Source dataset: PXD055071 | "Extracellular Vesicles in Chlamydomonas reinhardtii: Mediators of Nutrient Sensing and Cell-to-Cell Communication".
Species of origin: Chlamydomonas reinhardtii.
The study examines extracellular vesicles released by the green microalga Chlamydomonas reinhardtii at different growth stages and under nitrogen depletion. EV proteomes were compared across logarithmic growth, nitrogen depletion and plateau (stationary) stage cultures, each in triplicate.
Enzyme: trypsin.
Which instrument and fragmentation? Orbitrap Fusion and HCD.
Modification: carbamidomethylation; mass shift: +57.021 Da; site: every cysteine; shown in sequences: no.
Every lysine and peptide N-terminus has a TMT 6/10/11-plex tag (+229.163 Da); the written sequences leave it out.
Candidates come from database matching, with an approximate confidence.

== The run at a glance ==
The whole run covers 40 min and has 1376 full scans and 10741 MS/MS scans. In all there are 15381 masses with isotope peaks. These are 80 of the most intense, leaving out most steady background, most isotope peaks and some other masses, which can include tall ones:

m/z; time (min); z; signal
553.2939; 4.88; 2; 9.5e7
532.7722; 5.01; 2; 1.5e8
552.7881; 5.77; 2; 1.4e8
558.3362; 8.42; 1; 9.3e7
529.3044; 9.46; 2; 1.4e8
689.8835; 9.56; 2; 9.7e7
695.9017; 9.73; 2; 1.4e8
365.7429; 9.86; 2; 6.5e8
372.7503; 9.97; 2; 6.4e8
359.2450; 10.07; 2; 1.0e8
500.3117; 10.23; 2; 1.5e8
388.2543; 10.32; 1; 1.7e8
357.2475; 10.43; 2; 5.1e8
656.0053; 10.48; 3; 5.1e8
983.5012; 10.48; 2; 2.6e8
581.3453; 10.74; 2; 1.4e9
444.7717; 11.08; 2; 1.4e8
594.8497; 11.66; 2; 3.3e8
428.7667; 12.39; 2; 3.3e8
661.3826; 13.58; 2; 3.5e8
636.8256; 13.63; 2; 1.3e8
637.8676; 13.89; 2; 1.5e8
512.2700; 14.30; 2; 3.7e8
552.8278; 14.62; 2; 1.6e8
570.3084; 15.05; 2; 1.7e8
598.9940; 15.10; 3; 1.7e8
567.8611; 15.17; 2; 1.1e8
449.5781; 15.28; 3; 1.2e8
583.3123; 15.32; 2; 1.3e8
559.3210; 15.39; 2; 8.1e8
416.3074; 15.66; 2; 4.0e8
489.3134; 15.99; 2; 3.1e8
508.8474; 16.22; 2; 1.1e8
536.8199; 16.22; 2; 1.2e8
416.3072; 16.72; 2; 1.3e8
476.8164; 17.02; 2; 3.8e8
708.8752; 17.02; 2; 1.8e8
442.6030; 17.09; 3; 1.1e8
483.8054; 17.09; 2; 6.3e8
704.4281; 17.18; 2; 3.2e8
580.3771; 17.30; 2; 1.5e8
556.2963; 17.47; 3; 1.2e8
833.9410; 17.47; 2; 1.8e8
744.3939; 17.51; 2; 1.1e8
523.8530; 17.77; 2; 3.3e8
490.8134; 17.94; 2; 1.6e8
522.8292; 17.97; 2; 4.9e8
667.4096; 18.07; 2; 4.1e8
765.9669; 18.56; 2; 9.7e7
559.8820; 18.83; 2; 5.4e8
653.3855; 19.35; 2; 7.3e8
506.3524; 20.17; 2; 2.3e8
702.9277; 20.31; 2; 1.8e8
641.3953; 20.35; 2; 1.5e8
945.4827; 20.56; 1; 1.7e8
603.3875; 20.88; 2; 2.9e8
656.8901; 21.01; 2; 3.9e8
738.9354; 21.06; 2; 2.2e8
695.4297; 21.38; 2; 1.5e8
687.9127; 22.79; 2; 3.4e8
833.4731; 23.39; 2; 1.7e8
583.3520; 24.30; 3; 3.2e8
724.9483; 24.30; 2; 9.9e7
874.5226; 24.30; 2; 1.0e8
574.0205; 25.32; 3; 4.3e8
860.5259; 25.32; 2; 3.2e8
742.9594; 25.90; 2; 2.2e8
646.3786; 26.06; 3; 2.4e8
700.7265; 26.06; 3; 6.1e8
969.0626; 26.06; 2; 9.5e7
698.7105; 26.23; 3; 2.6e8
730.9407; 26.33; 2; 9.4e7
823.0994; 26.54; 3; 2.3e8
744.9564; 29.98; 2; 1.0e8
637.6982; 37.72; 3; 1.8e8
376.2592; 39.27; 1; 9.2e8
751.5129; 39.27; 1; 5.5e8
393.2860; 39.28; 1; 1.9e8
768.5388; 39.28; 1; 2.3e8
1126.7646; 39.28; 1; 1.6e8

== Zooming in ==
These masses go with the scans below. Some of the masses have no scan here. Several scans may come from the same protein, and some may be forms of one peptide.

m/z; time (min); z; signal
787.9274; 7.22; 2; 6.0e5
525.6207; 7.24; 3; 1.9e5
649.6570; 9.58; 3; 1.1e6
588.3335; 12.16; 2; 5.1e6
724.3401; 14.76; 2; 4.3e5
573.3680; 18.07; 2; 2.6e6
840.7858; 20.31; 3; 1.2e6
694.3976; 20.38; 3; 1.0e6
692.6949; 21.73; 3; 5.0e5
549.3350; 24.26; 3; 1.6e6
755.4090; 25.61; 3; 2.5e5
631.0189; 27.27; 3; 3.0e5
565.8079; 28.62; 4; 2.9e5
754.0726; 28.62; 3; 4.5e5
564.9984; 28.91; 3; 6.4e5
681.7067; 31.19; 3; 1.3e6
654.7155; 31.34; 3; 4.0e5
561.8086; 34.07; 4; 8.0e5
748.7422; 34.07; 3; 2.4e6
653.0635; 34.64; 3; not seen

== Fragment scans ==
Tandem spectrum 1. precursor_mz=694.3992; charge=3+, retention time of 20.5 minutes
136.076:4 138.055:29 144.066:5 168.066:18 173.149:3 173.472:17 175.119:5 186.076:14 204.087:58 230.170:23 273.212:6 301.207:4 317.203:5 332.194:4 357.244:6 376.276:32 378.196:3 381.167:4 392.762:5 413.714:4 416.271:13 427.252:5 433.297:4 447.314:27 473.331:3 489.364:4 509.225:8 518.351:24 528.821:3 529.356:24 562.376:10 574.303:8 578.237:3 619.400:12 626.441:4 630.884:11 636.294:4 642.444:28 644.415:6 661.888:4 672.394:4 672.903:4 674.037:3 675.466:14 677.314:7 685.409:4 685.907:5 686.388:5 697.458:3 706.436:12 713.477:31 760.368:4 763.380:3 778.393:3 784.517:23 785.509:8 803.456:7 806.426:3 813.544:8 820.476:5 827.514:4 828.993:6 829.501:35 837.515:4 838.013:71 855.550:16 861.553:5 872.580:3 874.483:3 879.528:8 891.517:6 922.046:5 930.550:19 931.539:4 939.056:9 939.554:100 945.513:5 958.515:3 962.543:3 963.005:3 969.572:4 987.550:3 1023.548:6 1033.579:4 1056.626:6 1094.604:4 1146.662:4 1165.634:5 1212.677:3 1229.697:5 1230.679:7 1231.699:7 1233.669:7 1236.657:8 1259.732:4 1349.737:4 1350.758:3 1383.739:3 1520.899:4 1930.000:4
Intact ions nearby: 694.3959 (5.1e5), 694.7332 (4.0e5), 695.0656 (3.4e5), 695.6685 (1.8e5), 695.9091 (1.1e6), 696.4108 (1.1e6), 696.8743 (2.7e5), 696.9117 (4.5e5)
Proposed peptide: VSILAAIDEASK and O-linked sugar of composition HexNAc2 (+406.159 Da), position not fixed by the fragments (90%)
Protein: Apolipoprotein A-I (APOA1, P15497, Bos taurus), a common contaminant
Interpreted peaks: 138.055 HexNAc fragment oxonium, 144.066 HexNAc fragment oxonium, 168.066 HexNAc-2H2O oxonium, 186.076 HexNAc-H2O oxonium, 204.087 HexNAc oxonium, 230.170 cleaved tag, 332.194 y4++, 376.276 y1, 416.271 b2, 529.356 b3, 642.444 b4, 713.477 b5, 784.517 b6, 838.013 Y0++, 874.483 y6-NH3, 939.554 Y1++, 945.513 y7-NH3, 962.543 y7, 1033.579 y8, 1146.662 y9, 1259.732 y10

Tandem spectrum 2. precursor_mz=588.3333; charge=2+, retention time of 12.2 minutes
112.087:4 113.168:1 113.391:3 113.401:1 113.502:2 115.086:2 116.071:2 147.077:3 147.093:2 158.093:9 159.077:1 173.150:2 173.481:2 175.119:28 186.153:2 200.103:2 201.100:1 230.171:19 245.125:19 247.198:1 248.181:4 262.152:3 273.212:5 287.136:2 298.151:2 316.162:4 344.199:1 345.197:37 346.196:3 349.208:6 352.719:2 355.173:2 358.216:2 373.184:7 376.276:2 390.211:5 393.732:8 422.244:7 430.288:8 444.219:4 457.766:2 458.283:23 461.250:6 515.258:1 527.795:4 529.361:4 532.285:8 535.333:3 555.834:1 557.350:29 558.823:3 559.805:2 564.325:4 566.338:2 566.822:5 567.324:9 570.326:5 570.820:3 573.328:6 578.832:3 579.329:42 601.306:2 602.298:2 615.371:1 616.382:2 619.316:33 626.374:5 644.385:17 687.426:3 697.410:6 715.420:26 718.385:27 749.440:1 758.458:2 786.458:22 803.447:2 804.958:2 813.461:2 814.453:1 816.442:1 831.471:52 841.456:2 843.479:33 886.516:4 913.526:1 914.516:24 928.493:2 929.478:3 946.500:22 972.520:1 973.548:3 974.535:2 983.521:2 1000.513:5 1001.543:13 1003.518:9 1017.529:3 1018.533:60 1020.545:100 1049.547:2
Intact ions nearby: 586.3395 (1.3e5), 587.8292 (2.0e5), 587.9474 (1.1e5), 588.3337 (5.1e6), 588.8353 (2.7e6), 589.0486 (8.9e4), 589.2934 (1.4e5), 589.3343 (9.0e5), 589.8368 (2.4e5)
Proposed peptide: TELAAAQSR (95%)
Protein: Uncharacterized protein (CHLRE_02g104126v5, A0A2K3E2J0)
Interpreted peaks: 112.087 Imm-R-NH3, 158.093 y1-NH3, 175.119 y1, 230.171 cleaved tag, 245.125 y2-NH3, 262.152 y2, 287.136 int(AQS), 373.184 y3-NH3, 390.211 y3, 444.219 y4-NH3, 461.250 y4, 515.258 y5-NH3, 532.285 y5, 579.329 precursor-H2O++, 626.374 b4-H2O, 644.385 b4, 687.426 a5, 697.410 b5-H2O, 715.420 b5, 758.458 a6, 786.458 b6, 886.516 a7, 914.516 b7, 973.548 a8, 1001.543 b8

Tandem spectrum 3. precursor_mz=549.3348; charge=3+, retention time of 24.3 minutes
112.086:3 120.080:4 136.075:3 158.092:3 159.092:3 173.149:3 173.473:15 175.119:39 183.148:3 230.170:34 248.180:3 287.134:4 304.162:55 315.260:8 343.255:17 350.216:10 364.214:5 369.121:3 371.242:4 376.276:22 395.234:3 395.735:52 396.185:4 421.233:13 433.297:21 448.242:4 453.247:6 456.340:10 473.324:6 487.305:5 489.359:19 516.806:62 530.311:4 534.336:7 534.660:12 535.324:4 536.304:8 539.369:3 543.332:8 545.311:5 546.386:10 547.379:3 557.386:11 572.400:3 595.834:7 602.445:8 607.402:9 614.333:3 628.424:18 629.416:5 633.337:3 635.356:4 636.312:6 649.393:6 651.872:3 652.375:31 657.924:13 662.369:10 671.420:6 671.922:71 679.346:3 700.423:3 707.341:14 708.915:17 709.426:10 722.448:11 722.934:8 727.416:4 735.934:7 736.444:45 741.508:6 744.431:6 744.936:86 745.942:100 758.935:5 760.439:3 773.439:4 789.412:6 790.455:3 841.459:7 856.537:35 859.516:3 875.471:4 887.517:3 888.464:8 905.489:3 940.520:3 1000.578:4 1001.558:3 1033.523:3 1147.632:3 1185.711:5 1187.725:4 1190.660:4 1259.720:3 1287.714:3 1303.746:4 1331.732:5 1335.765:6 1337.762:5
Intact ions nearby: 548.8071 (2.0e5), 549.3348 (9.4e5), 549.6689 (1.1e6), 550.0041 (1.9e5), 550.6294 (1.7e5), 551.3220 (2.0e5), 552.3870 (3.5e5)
Proposed peptide: ILTALDKEER (99%)
Protein: Dynein-1-beta heavy chain, flagellar inner arm I1 complex (DHC10, Q9MBF8)
Interpreted peaks: 112.086 Imm-R-NH3, 158.092 y1-NH3, 175.119 y1, 230.170 cleaved tag, 287.134 y2-NH3, 304.162 y2, 315.260 a1, 343.255 b1, 395.735 y4++, 453.247 y5++, 456.340 b2, 487.305 int(KE), 536.304 y7-H2O++, 543.332 precursor-H2O+++, 545.311 y7++, 557.386 b3, 595.834 y8++, 607.402 b7++, 628.424 b4, 652.375 y9++, 671.922 b8++, 736.444 b9++, 741.508 b5, 773.439 y4-NH3, 856.537 b6, 888.464 y5-NH3, 905.489 y5, 1190.660 y8, 1303.746 y9

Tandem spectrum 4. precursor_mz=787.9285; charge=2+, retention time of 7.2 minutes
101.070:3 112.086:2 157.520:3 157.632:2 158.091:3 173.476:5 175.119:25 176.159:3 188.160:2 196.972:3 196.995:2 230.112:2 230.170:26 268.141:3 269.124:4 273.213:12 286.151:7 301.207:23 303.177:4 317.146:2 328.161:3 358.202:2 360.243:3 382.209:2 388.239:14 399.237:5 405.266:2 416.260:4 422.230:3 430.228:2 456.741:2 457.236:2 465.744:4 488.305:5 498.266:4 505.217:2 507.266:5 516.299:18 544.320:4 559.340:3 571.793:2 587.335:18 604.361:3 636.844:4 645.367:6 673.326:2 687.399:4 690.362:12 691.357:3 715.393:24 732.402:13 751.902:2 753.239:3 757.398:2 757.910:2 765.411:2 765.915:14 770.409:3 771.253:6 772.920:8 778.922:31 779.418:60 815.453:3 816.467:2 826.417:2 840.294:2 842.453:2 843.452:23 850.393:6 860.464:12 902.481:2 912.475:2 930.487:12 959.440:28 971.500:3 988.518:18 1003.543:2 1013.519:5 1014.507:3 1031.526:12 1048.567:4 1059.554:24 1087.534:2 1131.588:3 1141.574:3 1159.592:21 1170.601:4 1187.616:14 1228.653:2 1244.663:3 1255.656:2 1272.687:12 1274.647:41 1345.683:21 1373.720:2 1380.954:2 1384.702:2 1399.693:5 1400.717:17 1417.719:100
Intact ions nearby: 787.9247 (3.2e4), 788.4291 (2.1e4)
Proposed peptide: ASQAQQSTQLQR (99%)
Protein: Uncharacterized protein (CHLRE_12g520300v5, A0A2K3D413)
Interpreted peaks: 101.070 Imm-Q, 112.086 Imm-R-NH3, 158.091 y1-NH3, 175.119 y1, 230.112 int(TQ), 230.170 cleaved tag, 273.213 a1, 286.151 y2-NH3, 301.207 b1, 303.177 y2, 317.146 int(QST), 328.161 int(QAQ), 360.243 a2, 388.239 b2, 399.237 y3-NH3, 416.260 y3, 430.228 int(STQL), 488.305 a3, 516.299 b3, 544.320 y4, 559.340 a4, 587.335 b4, 645.367 y5, 687.399 a5, 715.393 b5, 732.402 y6, 778.922 precursor-H2O++, 779.418 precursor-NH3++, 815.453 a6, 842.453 y7-H2O, 843.452 b6, 860.464 y7, 912.475 b7-H2O, 930.487 b7, 971.500 y8-NH3, 988.518 y8, 1003.543 a8, 1013.519 b8-H2O, 1014.507 b8-NH3, 1031.526 b8, 1059.554 y9, 1141.574 b9-H2O, 1159.592 b9, 1187.616 y10, 1255.656 b10-NH3, 1272.687 b10, 1274.647 y11

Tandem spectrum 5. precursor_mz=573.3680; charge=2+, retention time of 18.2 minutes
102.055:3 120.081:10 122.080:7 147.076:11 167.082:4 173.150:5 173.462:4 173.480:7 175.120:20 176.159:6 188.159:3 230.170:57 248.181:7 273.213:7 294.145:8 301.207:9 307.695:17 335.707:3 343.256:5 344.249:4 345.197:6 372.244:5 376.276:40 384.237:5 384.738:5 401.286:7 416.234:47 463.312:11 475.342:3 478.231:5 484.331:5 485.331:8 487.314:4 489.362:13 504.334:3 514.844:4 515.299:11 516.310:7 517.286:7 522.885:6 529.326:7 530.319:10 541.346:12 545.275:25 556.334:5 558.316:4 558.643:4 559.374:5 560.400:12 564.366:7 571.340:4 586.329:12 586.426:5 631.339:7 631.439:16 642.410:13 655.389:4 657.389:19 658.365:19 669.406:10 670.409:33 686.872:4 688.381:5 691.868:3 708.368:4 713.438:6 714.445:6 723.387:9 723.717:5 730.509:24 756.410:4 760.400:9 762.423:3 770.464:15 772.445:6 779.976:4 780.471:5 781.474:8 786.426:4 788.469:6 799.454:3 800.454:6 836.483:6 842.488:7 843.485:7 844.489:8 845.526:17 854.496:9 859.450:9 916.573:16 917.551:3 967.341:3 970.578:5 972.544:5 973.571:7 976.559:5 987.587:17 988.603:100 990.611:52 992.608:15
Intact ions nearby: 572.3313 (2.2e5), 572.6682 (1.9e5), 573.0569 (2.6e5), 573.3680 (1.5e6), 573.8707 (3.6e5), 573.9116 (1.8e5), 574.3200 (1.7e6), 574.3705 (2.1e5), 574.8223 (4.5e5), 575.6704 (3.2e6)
Proposed peptide: ADVAALK (99%)
Protein: Uncharacterized protein (CHLRE_12g520300v5, A0A2K3D413)
Interpreted peaks: 230.170 cleaved tag, 273.213 a1, 301.207 b1, 376.276 y1, 416.234 b2, 487.314 a3, 489.362 y2, 515.299 b3, 560.400 y3, 564.366 precursor-H2O++, 586.329 b4, 631.439 y4, 657.389 b5, 730.509 y5, 770.464 b6, 845.526 y6

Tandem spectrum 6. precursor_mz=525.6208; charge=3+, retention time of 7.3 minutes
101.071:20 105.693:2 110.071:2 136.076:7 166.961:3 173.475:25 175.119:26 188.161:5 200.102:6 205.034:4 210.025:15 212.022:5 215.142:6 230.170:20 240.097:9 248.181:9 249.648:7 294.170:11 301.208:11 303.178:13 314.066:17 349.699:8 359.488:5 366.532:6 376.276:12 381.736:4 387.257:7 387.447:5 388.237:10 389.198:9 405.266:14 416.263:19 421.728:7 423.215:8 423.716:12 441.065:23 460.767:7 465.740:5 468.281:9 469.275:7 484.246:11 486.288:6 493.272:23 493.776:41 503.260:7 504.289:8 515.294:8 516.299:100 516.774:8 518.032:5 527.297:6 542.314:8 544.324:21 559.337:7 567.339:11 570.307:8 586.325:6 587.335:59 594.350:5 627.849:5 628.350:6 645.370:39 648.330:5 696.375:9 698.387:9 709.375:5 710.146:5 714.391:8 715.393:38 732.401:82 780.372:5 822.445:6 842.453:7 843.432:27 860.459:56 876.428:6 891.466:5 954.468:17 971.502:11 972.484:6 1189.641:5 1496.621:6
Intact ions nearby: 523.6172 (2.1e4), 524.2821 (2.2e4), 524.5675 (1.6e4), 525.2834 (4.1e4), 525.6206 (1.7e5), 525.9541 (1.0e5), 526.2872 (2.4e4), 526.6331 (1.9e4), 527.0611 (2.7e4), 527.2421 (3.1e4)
Same neutral mass as scan 4, at another charge and at about the same time. The peaks in common include scan 4's b5, y1, y2, y3, y4, y5, y6 and y7.
Proposed peptide: ASQAQQSTQLQR (99%)
Protein: Uncharacterized protein (CHLRE_12g520300v5, A0A2K3D413)
Interpreted peaks: 101.071 Imm-Q, 175.119 y1, 200.102 int(QA), 230.170 cleaved tag, 301.208 b1, 303.178 y2, 388.237 b2, 416.263 y3, 421.728 y7-H2O++, 516.299 b3, 527.297 y4-NH3, 544.324 y4, 559.337 a4, 570.307 b4-NH3, 587.335 b4, 645.370 y5, 714.391 y6-H2O, 715.393 b5, 732.401 y6, 842.453 y7-H2O, 843.432 y7-NH3, 860.459 y7, 971.502 y8-NH3

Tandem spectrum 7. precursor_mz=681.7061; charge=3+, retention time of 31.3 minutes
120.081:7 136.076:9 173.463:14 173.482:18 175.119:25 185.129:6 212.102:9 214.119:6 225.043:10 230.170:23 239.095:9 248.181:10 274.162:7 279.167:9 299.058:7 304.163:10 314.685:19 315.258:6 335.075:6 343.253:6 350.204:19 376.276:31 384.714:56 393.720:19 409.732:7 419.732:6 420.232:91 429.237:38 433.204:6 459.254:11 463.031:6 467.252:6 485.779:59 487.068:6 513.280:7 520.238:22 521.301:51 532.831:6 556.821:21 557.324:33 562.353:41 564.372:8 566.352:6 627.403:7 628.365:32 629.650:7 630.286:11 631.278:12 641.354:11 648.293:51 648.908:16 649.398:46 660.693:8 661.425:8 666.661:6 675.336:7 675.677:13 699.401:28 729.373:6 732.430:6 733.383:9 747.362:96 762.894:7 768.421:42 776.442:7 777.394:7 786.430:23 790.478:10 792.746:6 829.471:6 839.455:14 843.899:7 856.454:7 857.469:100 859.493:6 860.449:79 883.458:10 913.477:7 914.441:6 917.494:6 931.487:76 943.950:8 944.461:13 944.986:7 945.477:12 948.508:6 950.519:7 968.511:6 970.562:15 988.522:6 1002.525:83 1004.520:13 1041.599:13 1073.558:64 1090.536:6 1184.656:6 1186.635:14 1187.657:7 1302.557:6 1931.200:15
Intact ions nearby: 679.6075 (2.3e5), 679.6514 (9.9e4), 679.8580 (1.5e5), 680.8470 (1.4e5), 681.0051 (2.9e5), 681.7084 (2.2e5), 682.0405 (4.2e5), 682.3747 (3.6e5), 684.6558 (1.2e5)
Proposed peptide: QQAAASALAAALVQSEER (99%)
Protein: Uncharacterized protein (CHLRE_09g417200v5, A8J538)
Interpreted peaks: 175.119 y1, 185.129 int(AL), 214.119 int(AAA), 230.170 cleaved tag, 304.163 y2, 433.204 y3, 520.238 y4, 557.324 b3, 628.365 b4, 630.286 y5-H2O, 631.278 y5-NH3, 648.293 y5, 699.401 b5, 747.362 y6, 768.421 b6-H2O, 786.430 b6, 829.471 a7, 839.455 b7-H2O, 857.469 b7, 860.449 y7, 913.477 y8-H2O, 931.487 y8, 970.562 b8, 1002.525 y9, 1041.599 b9, 1073.558 y10, 1186.635 y11

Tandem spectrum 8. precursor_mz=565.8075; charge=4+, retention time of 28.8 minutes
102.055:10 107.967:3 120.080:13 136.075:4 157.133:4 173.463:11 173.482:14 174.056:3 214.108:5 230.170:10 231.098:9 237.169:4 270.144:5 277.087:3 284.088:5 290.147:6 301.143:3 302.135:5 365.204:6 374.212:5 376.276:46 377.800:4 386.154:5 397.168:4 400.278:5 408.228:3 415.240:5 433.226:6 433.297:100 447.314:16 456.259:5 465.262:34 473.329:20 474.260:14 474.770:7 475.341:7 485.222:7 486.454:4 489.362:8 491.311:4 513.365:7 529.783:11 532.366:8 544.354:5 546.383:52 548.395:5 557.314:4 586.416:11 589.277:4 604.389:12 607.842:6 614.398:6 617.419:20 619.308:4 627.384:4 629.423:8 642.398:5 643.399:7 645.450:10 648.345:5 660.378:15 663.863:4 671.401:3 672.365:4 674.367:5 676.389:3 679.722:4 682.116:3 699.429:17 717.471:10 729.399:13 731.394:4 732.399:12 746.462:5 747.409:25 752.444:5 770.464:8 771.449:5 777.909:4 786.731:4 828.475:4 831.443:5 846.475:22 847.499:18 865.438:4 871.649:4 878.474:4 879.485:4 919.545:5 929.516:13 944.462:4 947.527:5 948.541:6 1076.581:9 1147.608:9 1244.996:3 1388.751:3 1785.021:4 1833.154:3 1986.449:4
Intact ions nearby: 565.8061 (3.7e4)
Proposed peptide: GLLEGAM(+15.99)ETFEAHGVPK (99%)
Protein: 6,7-dimethyl-8-ribityllumazine synthase (CHLRE_02g088850v5, A8I8Z1)
Interpreted peaks: 102.055 Imm-E, 120.080 Imm-F, 230.170 cleaved tag, 237.169 y2++, 376.276 y1, 400.278 b2, 473.329 y2, 474.770 y7-H2O++, 513.365 b3, 557.314 y8++, 607.842 y9++, 629.423 y4, 642.398 b4, 672.365 y10++, 699.429 b5, 752.444 b6-H2O, 770.464 b6, 865.438 y14-H2O++, 948.541 y7-H2O, 1147.608 b9

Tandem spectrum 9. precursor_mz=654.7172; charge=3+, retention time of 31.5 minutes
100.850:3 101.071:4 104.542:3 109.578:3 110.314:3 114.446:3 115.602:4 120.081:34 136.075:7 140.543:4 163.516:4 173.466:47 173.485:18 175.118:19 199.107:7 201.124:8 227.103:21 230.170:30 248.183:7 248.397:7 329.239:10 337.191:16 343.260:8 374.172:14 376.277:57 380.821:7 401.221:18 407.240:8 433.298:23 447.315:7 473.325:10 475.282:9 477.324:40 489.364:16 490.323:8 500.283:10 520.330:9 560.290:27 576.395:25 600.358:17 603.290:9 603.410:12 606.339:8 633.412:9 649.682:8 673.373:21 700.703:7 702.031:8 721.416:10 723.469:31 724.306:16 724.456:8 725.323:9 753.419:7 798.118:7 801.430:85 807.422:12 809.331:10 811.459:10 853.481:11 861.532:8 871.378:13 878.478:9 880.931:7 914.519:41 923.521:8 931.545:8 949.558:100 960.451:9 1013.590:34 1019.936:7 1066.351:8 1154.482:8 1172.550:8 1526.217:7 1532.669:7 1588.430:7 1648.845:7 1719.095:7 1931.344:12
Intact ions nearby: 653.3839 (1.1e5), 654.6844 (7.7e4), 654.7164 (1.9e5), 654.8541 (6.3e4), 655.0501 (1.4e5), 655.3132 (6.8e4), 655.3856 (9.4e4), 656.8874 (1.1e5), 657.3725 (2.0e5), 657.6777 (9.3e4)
Proposed peptide: ESNLQIVPEFVTK (99%)
Protein: Dynein-1-beta heavy chain, flagellar inner arm I1 complex (DHC10, Q9MBF8)
Interpreted peaks: 101.071 Imm-Q, 120.081 Imm-F, 199.107 int(PE-CO), 201.124 int(VT), 227.103 int(PE), 230.170 cleaved tag, 374.172 int(PEF), 376.277 y1, 475.282 y6++, 477.324 y2, 560.290 b3, 576.395 y3, 673.373 b4, 723.469 y4, 801.430 b5, 914.519 b6, 931.545 y6-H2O, 949.558 y6, 1013.590 b7

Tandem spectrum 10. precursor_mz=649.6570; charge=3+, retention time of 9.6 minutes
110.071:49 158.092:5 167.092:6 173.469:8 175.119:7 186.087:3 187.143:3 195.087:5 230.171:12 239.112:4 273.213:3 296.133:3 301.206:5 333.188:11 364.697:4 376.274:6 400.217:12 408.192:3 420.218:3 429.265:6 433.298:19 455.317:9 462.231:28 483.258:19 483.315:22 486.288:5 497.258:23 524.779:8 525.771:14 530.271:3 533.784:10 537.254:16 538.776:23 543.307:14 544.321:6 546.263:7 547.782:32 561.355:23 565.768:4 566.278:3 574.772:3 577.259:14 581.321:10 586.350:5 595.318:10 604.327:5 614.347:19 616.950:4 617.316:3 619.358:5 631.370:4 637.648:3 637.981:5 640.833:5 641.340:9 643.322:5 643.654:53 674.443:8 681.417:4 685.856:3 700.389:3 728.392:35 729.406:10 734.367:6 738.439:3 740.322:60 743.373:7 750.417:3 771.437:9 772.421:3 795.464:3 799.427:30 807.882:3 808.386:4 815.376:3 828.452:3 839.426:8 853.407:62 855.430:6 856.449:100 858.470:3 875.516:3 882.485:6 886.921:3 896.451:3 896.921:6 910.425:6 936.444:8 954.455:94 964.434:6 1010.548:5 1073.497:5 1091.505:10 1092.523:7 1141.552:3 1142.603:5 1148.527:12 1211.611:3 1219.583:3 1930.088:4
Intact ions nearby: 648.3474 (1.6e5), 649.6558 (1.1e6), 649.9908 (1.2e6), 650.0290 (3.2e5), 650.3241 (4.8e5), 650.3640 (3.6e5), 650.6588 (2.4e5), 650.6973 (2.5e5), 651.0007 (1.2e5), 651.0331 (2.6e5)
Proposed peptide: AQGGANAGHTIYDETGR (99%)
Protein: Adenylosuccinate synthetase, chloroplastic (PURA, A8IW34)
Interpreted peaks: 110.071 Imm-H, 158.092 y1-NH3, 167.092 int(GH-CO), 175.119 y1, 186.087 int(QG), 195.087 int(GH), 230.171 cleaved tag, 273.213 a1, 296.133 int(GHT), 301.206 b1, 333.188 y3, 429.265 b2, 462.231 y4, 486.288 b3, 497.258 b9++, 537.254 y9-H2O++, 538.776 b10-H2O++, 543.307 b4, 546.263 y9++, 547.782 b10++, 565.768 y10-H2O++, 574.772 y10++, 577.259 y5, 586.350 a5, 595.318 b11-H2O++, 604.327 b11++, 614.347 b5, 643.654 precursor-H2O+++, 685.856 b12++, 728.392 b6, 734.367 b13-H2O++, 740.322 y6, 743.373 b13++, 771.437 a7, 799.427 b7, 807.882 b14++, 808.386 b14++ isotope, 815.376 y16-NH3++, 828.452 a8, 839.426 b8-NH3, 853.407 y7, 856.449 b8, 886.921 b16++, 936.444 y8-H2O, 954.455 y8, 1073.497 y9-H2O, 1091.505 y9, 1148.527 y10, 1219.583 y11

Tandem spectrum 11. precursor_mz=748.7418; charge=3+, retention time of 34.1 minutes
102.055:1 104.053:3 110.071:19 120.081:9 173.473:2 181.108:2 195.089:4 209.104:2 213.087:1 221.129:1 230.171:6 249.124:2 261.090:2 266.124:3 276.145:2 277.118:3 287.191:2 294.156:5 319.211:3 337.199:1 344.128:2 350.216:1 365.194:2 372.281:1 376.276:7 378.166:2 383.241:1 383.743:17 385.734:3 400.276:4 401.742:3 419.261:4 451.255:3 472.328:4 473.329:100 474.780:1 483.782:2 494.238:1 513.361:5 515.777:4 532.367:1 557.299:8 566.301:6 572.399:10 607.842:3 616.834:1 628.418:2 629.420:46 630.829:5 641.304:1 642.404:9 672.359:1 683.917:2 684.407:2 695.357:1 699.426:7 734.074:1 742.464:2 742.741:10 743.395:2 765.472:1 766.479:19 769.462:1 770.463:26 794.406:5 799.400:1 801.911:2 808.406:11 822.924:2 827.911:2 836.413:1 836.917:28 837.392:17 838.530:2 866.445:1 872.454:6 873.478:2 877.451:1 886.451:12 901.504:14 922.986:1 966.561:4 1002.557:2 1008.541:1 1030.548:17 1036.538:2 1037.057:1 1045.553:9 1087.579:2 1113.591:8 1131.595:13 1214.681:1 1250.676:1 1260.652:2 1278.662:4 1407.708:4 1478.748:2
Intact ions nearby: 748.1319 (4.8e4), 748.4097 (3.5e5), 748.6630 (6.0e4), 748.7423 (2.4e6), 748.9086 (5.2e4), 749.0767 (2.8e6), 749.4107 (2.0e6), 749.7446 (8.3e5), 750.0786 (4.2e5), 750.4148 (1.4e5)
Relative to scan 8, this peptide measures about 16.00 Da lighter. The peaks in common include scan 8's b4, b5, b6, y1, y2, y4, y9++ and y10++. Moved by the same mass: scan 8's b9 to 1131.595.
Proposed peptide: GLLEGAMETFEAHGVPK (99%)
Protein: 6,7-dimethyl-8-ribityllumazine synthase (CHLRE_02g088850v5, A8I8Z1)
Interpreted peaks: 102.055 Imm-E, 104.053 Imm-M, 110.071 Imm-H, 120.081 Imm-F, 181.108 int(AH-CO), 195.089 int(HG), 209.104 int(AH), 221.129 int(TF-CO), 230.171 cleaved tag, 249.124 int(TF), 261.090 int(ME), 266.124 int(AHG), 277.118 int(FE), 287.191 b1, 294.156 int(HGV), 365.194 int(AHGV), 372.281 a2, 376.276 y1, 378.166 int(ETF), 383.743 y5++, 400.276 b2, 419.261 y6++, 473.329 y2, 474.780 y7-H2O++, 483.782 y7++, 513.361 b3, 572.399 y3, 607.842 y9++, 629.420 y4, 642.404 b4, 672.359 y10++, 699.426 b5, 742.464 a6, 742.741 precursor-H2O+++, 766.479 y5, 770.463 b6, 799.400 b13-H2O++, 801.911 y13++, 808.406 b13++, 827.911 b14-H2O++, 836.917 b14++, 877.451 b15-H2O++, 886.451 b15++, 901.504 b7, 966.561 y7, 1002.557 a8, 1030.548 b8, 1113.591 b9-H2O, 1131.595 b9, 1214.681 y9, 1250.676 a10, 1260.652 b10-H2O, 1278.662 b10, 1407.708 b11, 1478.748 b12

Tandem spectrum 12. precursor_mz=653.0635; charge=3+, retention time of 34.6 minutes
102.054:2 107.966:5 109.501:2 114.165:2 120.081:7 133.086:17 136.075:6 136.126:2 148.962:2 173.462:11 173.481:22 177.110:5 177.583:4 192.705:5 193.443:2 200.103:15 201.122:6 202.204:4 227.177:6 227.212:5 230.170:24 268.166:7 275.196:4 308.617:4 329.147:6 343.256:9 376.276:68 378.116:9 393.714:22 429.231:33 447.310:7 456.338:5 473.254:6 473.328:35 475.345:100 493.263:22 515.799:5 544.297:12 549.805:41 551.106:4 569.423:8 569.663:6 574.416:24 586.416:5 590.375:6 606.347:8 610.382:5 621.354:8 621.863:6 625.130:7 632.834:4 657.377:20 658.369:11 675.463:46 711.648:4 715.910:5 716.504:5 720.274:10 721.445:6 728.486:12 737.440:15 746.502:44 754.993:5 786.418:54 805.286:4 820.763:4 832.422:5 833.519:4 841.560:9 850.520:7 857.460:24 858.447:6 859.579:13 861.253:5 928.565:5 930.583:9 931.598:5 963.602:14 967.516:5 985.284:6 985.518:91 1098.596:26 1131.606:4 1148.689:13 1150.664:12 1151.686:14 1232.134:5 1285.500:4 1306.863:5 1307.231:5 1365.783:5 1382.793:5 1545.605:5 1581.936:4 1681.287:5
Proposed peptide: EQGLEAQLLATVVK (99%)
Protein: Dynein-1-beta heavy chain, flagellar inner arm I1 complex (DHC10, Q9MBF8)
Interpreted peaks: 102.054 Imm-E, 200.103 int(AQ), 201.122 int(TV), 227.177 int(LL), 230.170 cleaved tag, 329.147 int(EAQ), 376.276 y1, 475.345 y2, 544.297 b3, 574.416 y3, 657.377 b4, 675.463 y4, 728.486 y5-H2O, 746.502 y5, 786.418 b5, 841.560 y6-H2O, 857.460 b6, 859.579 y6, 967.516 b7-H2O, 985.518 b7, 1098.596 b8, 1365.783 b11-H2O, 1581.936 b13

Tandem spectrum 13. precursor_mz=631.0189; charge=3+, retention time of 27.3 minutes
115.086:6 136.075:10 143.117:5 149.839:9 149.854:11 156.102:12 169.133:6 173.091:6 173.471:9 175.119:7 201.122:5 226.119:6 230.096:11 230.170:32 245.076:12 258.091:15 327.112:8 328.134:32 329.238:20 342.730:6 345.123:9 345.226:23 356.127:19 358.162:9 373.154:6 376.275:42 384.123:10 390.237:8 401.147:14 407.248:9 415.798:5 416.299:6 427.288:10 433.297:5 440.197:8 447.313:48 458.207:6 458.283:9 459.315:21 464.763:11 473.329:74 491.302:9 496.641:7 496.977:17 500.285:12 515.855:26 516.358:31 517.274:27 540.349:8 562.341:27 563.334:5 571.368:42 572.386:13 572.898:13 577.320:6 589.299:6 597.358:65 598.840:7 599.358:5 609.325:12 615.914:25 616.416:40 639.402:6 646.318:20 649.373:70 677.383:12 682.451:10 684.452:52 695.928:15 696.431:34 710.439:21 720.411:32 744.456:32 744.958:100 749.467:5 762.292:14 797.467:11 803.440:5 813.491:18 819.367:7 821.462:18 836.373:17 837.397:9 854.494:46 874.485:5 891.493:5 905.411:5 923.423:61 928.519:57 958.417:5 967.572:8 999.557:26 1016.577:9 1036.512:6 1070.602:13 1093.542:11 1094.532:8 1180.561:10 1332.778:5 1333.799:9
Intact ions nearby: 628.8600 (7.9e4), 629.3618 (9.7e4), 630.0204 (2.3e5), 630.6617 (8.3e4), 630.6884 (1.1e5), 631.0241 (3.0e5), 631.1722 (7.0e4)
Proposed peptide: DLLLEDAATASDAK (99%)
Protein: Uncharacterized protein (CHLRE_06g289000v5, A0A2K3DQ51)
Interpreted peaks: 230.170 cleaved tag, 358.162 int(LED), 376.275 y1, 447.313 y2, 458.283 b2, 562.341 y3, 571.368 b3, 649.373 y4, 684.452 b4, 720.411 y5, 803.440 y6-H2O, 813.491 b5, 821.462 y6, 874.485 y7-H2O, 928.519 b6, 999.557 b7, 1070.602 b8

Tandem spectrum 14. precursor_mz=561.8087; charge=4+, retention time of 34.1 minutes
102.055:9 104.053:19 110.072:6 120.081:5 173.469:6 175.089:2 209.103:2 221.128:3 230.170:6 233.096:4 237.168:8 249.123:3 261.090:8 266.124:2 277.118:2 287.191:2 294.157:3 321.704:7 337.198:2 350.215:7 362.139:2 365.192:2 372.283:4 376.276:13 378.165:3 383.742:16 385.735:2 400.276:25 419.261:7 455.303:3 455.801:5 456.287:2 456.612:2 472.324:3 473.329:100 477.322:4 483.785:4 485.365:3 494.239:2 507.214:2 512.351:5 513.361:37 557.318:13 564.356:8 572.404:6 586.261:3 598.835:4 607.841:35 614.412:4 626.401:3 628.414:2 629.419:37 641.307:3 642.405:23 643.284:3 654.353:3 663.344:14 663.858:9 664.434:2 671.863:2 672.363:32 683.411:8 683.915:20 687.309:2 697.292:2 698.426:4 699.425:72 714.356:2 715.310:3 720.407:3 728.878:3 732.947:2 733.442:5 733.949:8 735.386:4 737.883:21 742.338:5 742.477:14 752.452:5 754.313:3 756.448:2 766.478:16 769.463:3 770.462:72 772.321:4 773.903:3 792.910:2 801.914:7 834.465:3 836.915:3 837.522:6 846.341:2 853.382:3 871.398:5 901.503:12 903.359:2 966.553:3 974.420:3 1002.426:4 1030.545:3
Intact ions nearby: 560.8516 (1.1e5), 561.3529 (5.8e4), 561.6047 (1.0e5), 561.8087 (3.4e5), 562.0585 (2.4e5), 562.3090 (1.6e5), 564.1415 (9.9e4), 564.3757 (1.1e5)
Same neutral mass as scan 11, at another charge and at about the same time. Recurring here: that scan's y5, y5++, y6++, y7, y7++, y9++, y10++ and y13++.
Proposed peptide: GLLEGAMETFEAHGVPK (99%)
Protein: 6,7-dimethyl-8-ribityllumazine synthase (CHLRE_02g088850v5, A8I8Z1)
Interpreted peaks: 102.055 Imm-E, 104.053 Imm-M, 110.072 Imm-H, 120.081 Imm-F, 209.103 int(AH), 221.128 int(TF-CO), 230.170 cleaved tag, 233.096 int(ME-CO), 237.168 y2++, 249.123 int(TF), 261.090 int(ME), 266.124 int(AHG), 277.118 int(FE), 287.191 b1, 294.157 int(HGV), 362.139 int(MET), 365.192 int(AHGV), 372.283 a2, 376.276 y1, 378.165 int(ETF), 383.742 y5++, 400.276 b2, 419.261 y6++, 473.329 y2, 483.785 y7++, 485.365 a3, 513.361 b3, 557.318 y8++, 572.404 y3, 598.835 y9-H2O++, 607.841 y9++, 614.412 a4, 629.419 y4, 642.405 b4, 672.363 y10++, 699.425 b5, 728.878 y11-H2O++, 737.883 y11++, 752.452 b6-H2O, 766.478 y5, 770.462 b6, 792.910 y13-H2O++, 801.914 y13++, 836.915 b14++, 837.522 y6, 901.503 b7, 966.553 y7, 1030.545 b8

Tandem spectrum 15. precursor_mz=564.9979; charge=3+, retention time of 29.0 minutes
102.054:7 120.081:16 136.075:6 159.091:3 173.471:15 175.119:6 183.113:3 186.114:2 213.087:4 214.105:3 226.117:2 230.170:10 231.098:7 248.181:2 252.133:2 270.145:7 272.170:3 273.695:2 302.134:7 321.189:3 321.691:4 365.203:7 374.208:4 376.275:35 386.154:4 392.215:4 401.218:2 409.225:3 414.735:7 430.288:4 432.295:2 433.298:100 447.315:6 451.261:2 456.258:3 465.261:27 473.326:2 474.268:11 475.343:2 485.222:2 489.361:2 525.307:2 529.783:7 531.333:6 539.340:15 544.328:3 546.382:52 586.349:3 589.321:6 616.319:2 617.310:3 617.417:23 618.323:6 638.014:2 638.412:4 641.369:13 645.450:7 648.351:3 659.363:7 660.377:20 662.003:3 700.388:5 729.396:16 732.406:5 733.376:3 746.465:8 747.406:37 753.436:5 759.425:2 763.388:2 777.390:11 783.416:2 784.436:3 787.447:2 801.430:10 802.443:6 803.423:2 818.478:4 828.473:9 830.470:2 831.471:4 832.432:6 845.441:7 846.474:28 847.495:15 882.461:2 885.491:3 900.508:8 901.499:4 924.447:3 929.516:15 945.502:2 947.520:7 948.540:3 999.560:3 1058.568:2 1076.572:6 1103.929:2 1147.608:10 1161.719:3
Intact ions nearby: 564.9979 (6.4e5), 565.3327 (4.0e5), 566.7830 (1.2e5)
Proposed peptide: SITESVTEALGK (99%)
Protein: Uncharacterized protein (CHLRE_17g734516v5, A8IW48)
Interpreted peaks: 102.054 Imm-E, 213.087 int(TE-H2O), 230.170 cleaved tag, 231.098 int(TE), 273.695 y3++, 302.134 int(TEA), 376.275 y1, 430.288 b2, 433.298 y2, 531.333 b3, 546.382 y3, 617.417 y4, 660.377 b4, 729.396 b5-H2O, 746.465 y5, 747.406 b5, 818.478 a6, 828.473 b6-H2O, 830.470 y6-NH3, 846.474 b6, 847.495 y6, 929.516 b7-H2O, 947.520 b7, 1058.568 b8-H2O, 1076.572 b8, 1147.608 b9

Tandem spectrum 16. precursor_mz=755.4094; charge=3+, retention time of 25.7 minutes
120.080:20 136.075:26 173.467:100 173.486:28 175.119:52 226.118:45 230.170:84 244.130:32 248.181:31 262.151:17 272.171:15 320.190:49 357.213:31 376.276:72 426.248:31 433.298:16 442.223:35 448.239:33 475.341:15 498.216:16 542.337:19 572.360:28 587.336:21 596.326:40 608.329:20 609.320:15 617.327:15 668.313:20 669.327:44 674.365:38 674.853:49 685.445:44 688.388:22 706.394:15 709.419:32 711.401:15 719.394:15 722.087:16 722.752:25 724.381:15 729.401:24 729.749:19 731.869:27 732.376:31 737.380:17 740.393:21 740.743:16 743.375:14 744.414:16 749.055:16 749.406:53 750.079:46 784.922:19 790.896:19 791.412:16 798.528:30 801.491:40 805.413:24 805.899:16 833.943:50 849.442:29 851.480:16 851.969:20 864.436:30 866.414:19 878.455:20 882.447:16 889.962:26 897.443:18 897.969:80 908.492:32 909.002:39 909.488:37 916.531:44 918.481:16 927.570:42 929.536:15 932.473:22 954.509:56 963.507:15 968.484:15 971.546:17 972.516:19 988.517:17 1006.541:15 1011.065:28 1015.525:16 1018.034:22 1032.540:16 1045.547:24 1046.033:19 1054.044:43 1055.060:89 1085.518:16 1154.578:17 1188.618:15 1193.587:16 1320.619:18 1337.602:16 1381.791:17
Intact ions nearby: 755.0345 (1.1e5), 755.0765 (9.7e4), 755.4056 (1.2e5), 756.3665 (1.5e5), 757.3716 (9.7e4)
Proposed peptide: TLQIIEPELDEDGRPGPR (99%)
Protein: Uncharacterized protein (CHLRE_01g051750v5, A0A2K3E840)
Interpreted peaks: 175.119 y1, 230.170 cleaved tag, 272.171 y2, 320.190 y6++, 426.248 y4, 442.223 y8++, 572.360 b3, 669.327 y12++, 685.445 b4, 749.406 precursor-H2O+++, 798.528 b5, 866.414 y8-NH3, 927.570 b6, 988.517 b16-NH3++, 1045.547 b17++, 1320.619 y12-NH3, 1381.791 b10

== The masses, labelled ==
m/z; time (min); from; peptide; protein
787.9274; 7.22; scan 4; ASQAQQSTQLQR; Uncharacterized protein (A0A2K3D413)
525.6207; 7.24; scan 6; ASQAQQSTQLQR; Uncharacterized protein (A0A2K3D413)
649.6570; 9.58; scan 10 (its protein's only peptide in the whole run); AQGGANAGHTIYDETGR; PURA (rests on one peptide)
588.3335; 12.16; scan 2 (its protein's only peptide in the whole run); TELAAAQSR; Uncharacterized protein (A0A2K3E2J0) (rests on one peptide)
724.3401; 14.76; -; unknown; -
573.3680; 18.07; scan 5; ADVAALK; Uncharacterized protein (A0A2K3D413)
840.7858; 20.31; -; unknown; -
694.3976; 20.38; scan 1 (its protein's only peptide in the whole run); VSILAAIDEASK with O-linked sugar of composition HexNAc2 (+406.159 Da) (unlocalised); APOA1 of Bos taurus, a contaminant (rests on one peptide)
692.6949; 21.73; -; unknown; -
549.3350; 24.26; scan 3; ILTALDKEER; DHC10
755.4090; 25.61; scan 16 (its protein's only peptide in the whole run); TLQIIEPELDEDGRPGPR; Uncharacterized protein (A0A2K3E840) (rests on one peptide)
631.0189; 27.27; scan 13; DLLLEDAATASDAK; Uncharacterized protein (A0A2K3DQ51)
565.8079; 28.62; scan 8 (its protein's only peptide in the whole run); GLLEGAM(+15.99)ETFEAHGVPK; 6,7-dimethyl-8-ribityllumazine synthase (A8I8Z1) (rests on one peptide)
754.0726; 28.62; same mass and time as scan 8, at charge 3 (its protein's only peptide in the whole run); GLLEGAM(+15.99)ETFEAHGVPK; 6,7-dimethyl-8-ribityllumazine synthase (A8I8Z1) (rests on one peptide)
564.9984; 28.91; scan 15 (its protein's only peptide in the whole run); SITESVTEALGK; Uncharacterized protein (A8IW48) (rests on one peptide)
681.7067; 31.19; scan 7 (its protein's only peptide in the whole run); QQAAASALAAALVQSEER; Uncharacterized protein (A8J538) (rests on one peptide)
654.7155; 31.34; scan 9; ESNLQIVPEFVTK; DHC10
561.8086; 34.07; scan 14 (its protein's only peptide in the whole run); GLLEGAMETFEAHGVPK; 6,7-dimethyl-8-ribityllumazine synthase (A8I8Z1) (rests on one peptide)
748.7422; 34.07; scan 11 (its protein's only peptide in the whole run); GLLEGAMETFEAHGVPK; 6,7-dimethyl-8-ribityllumazine synthase (A8I8Z1) (rests on one peptide)
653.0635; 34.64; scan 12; EQGLEAQLLATVVK; DHC10

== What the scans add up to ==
- Scans 3, 9 and 12: 3 peptides of Dynein-1-beta heavy chain, flagellar inner arm I1 complex (DHC10, Q9MBF8). These scans cover residues 724-733, 2097-2109 and 3597-3610 of its 4513 residues.
- Scans 4, 5 and 6: 2 peptides of Uncharacterized protein (CHLRE_12g520300v5, A0A2K3D413). These scans cover residues 67-78 and 135-141 of its 765 residues.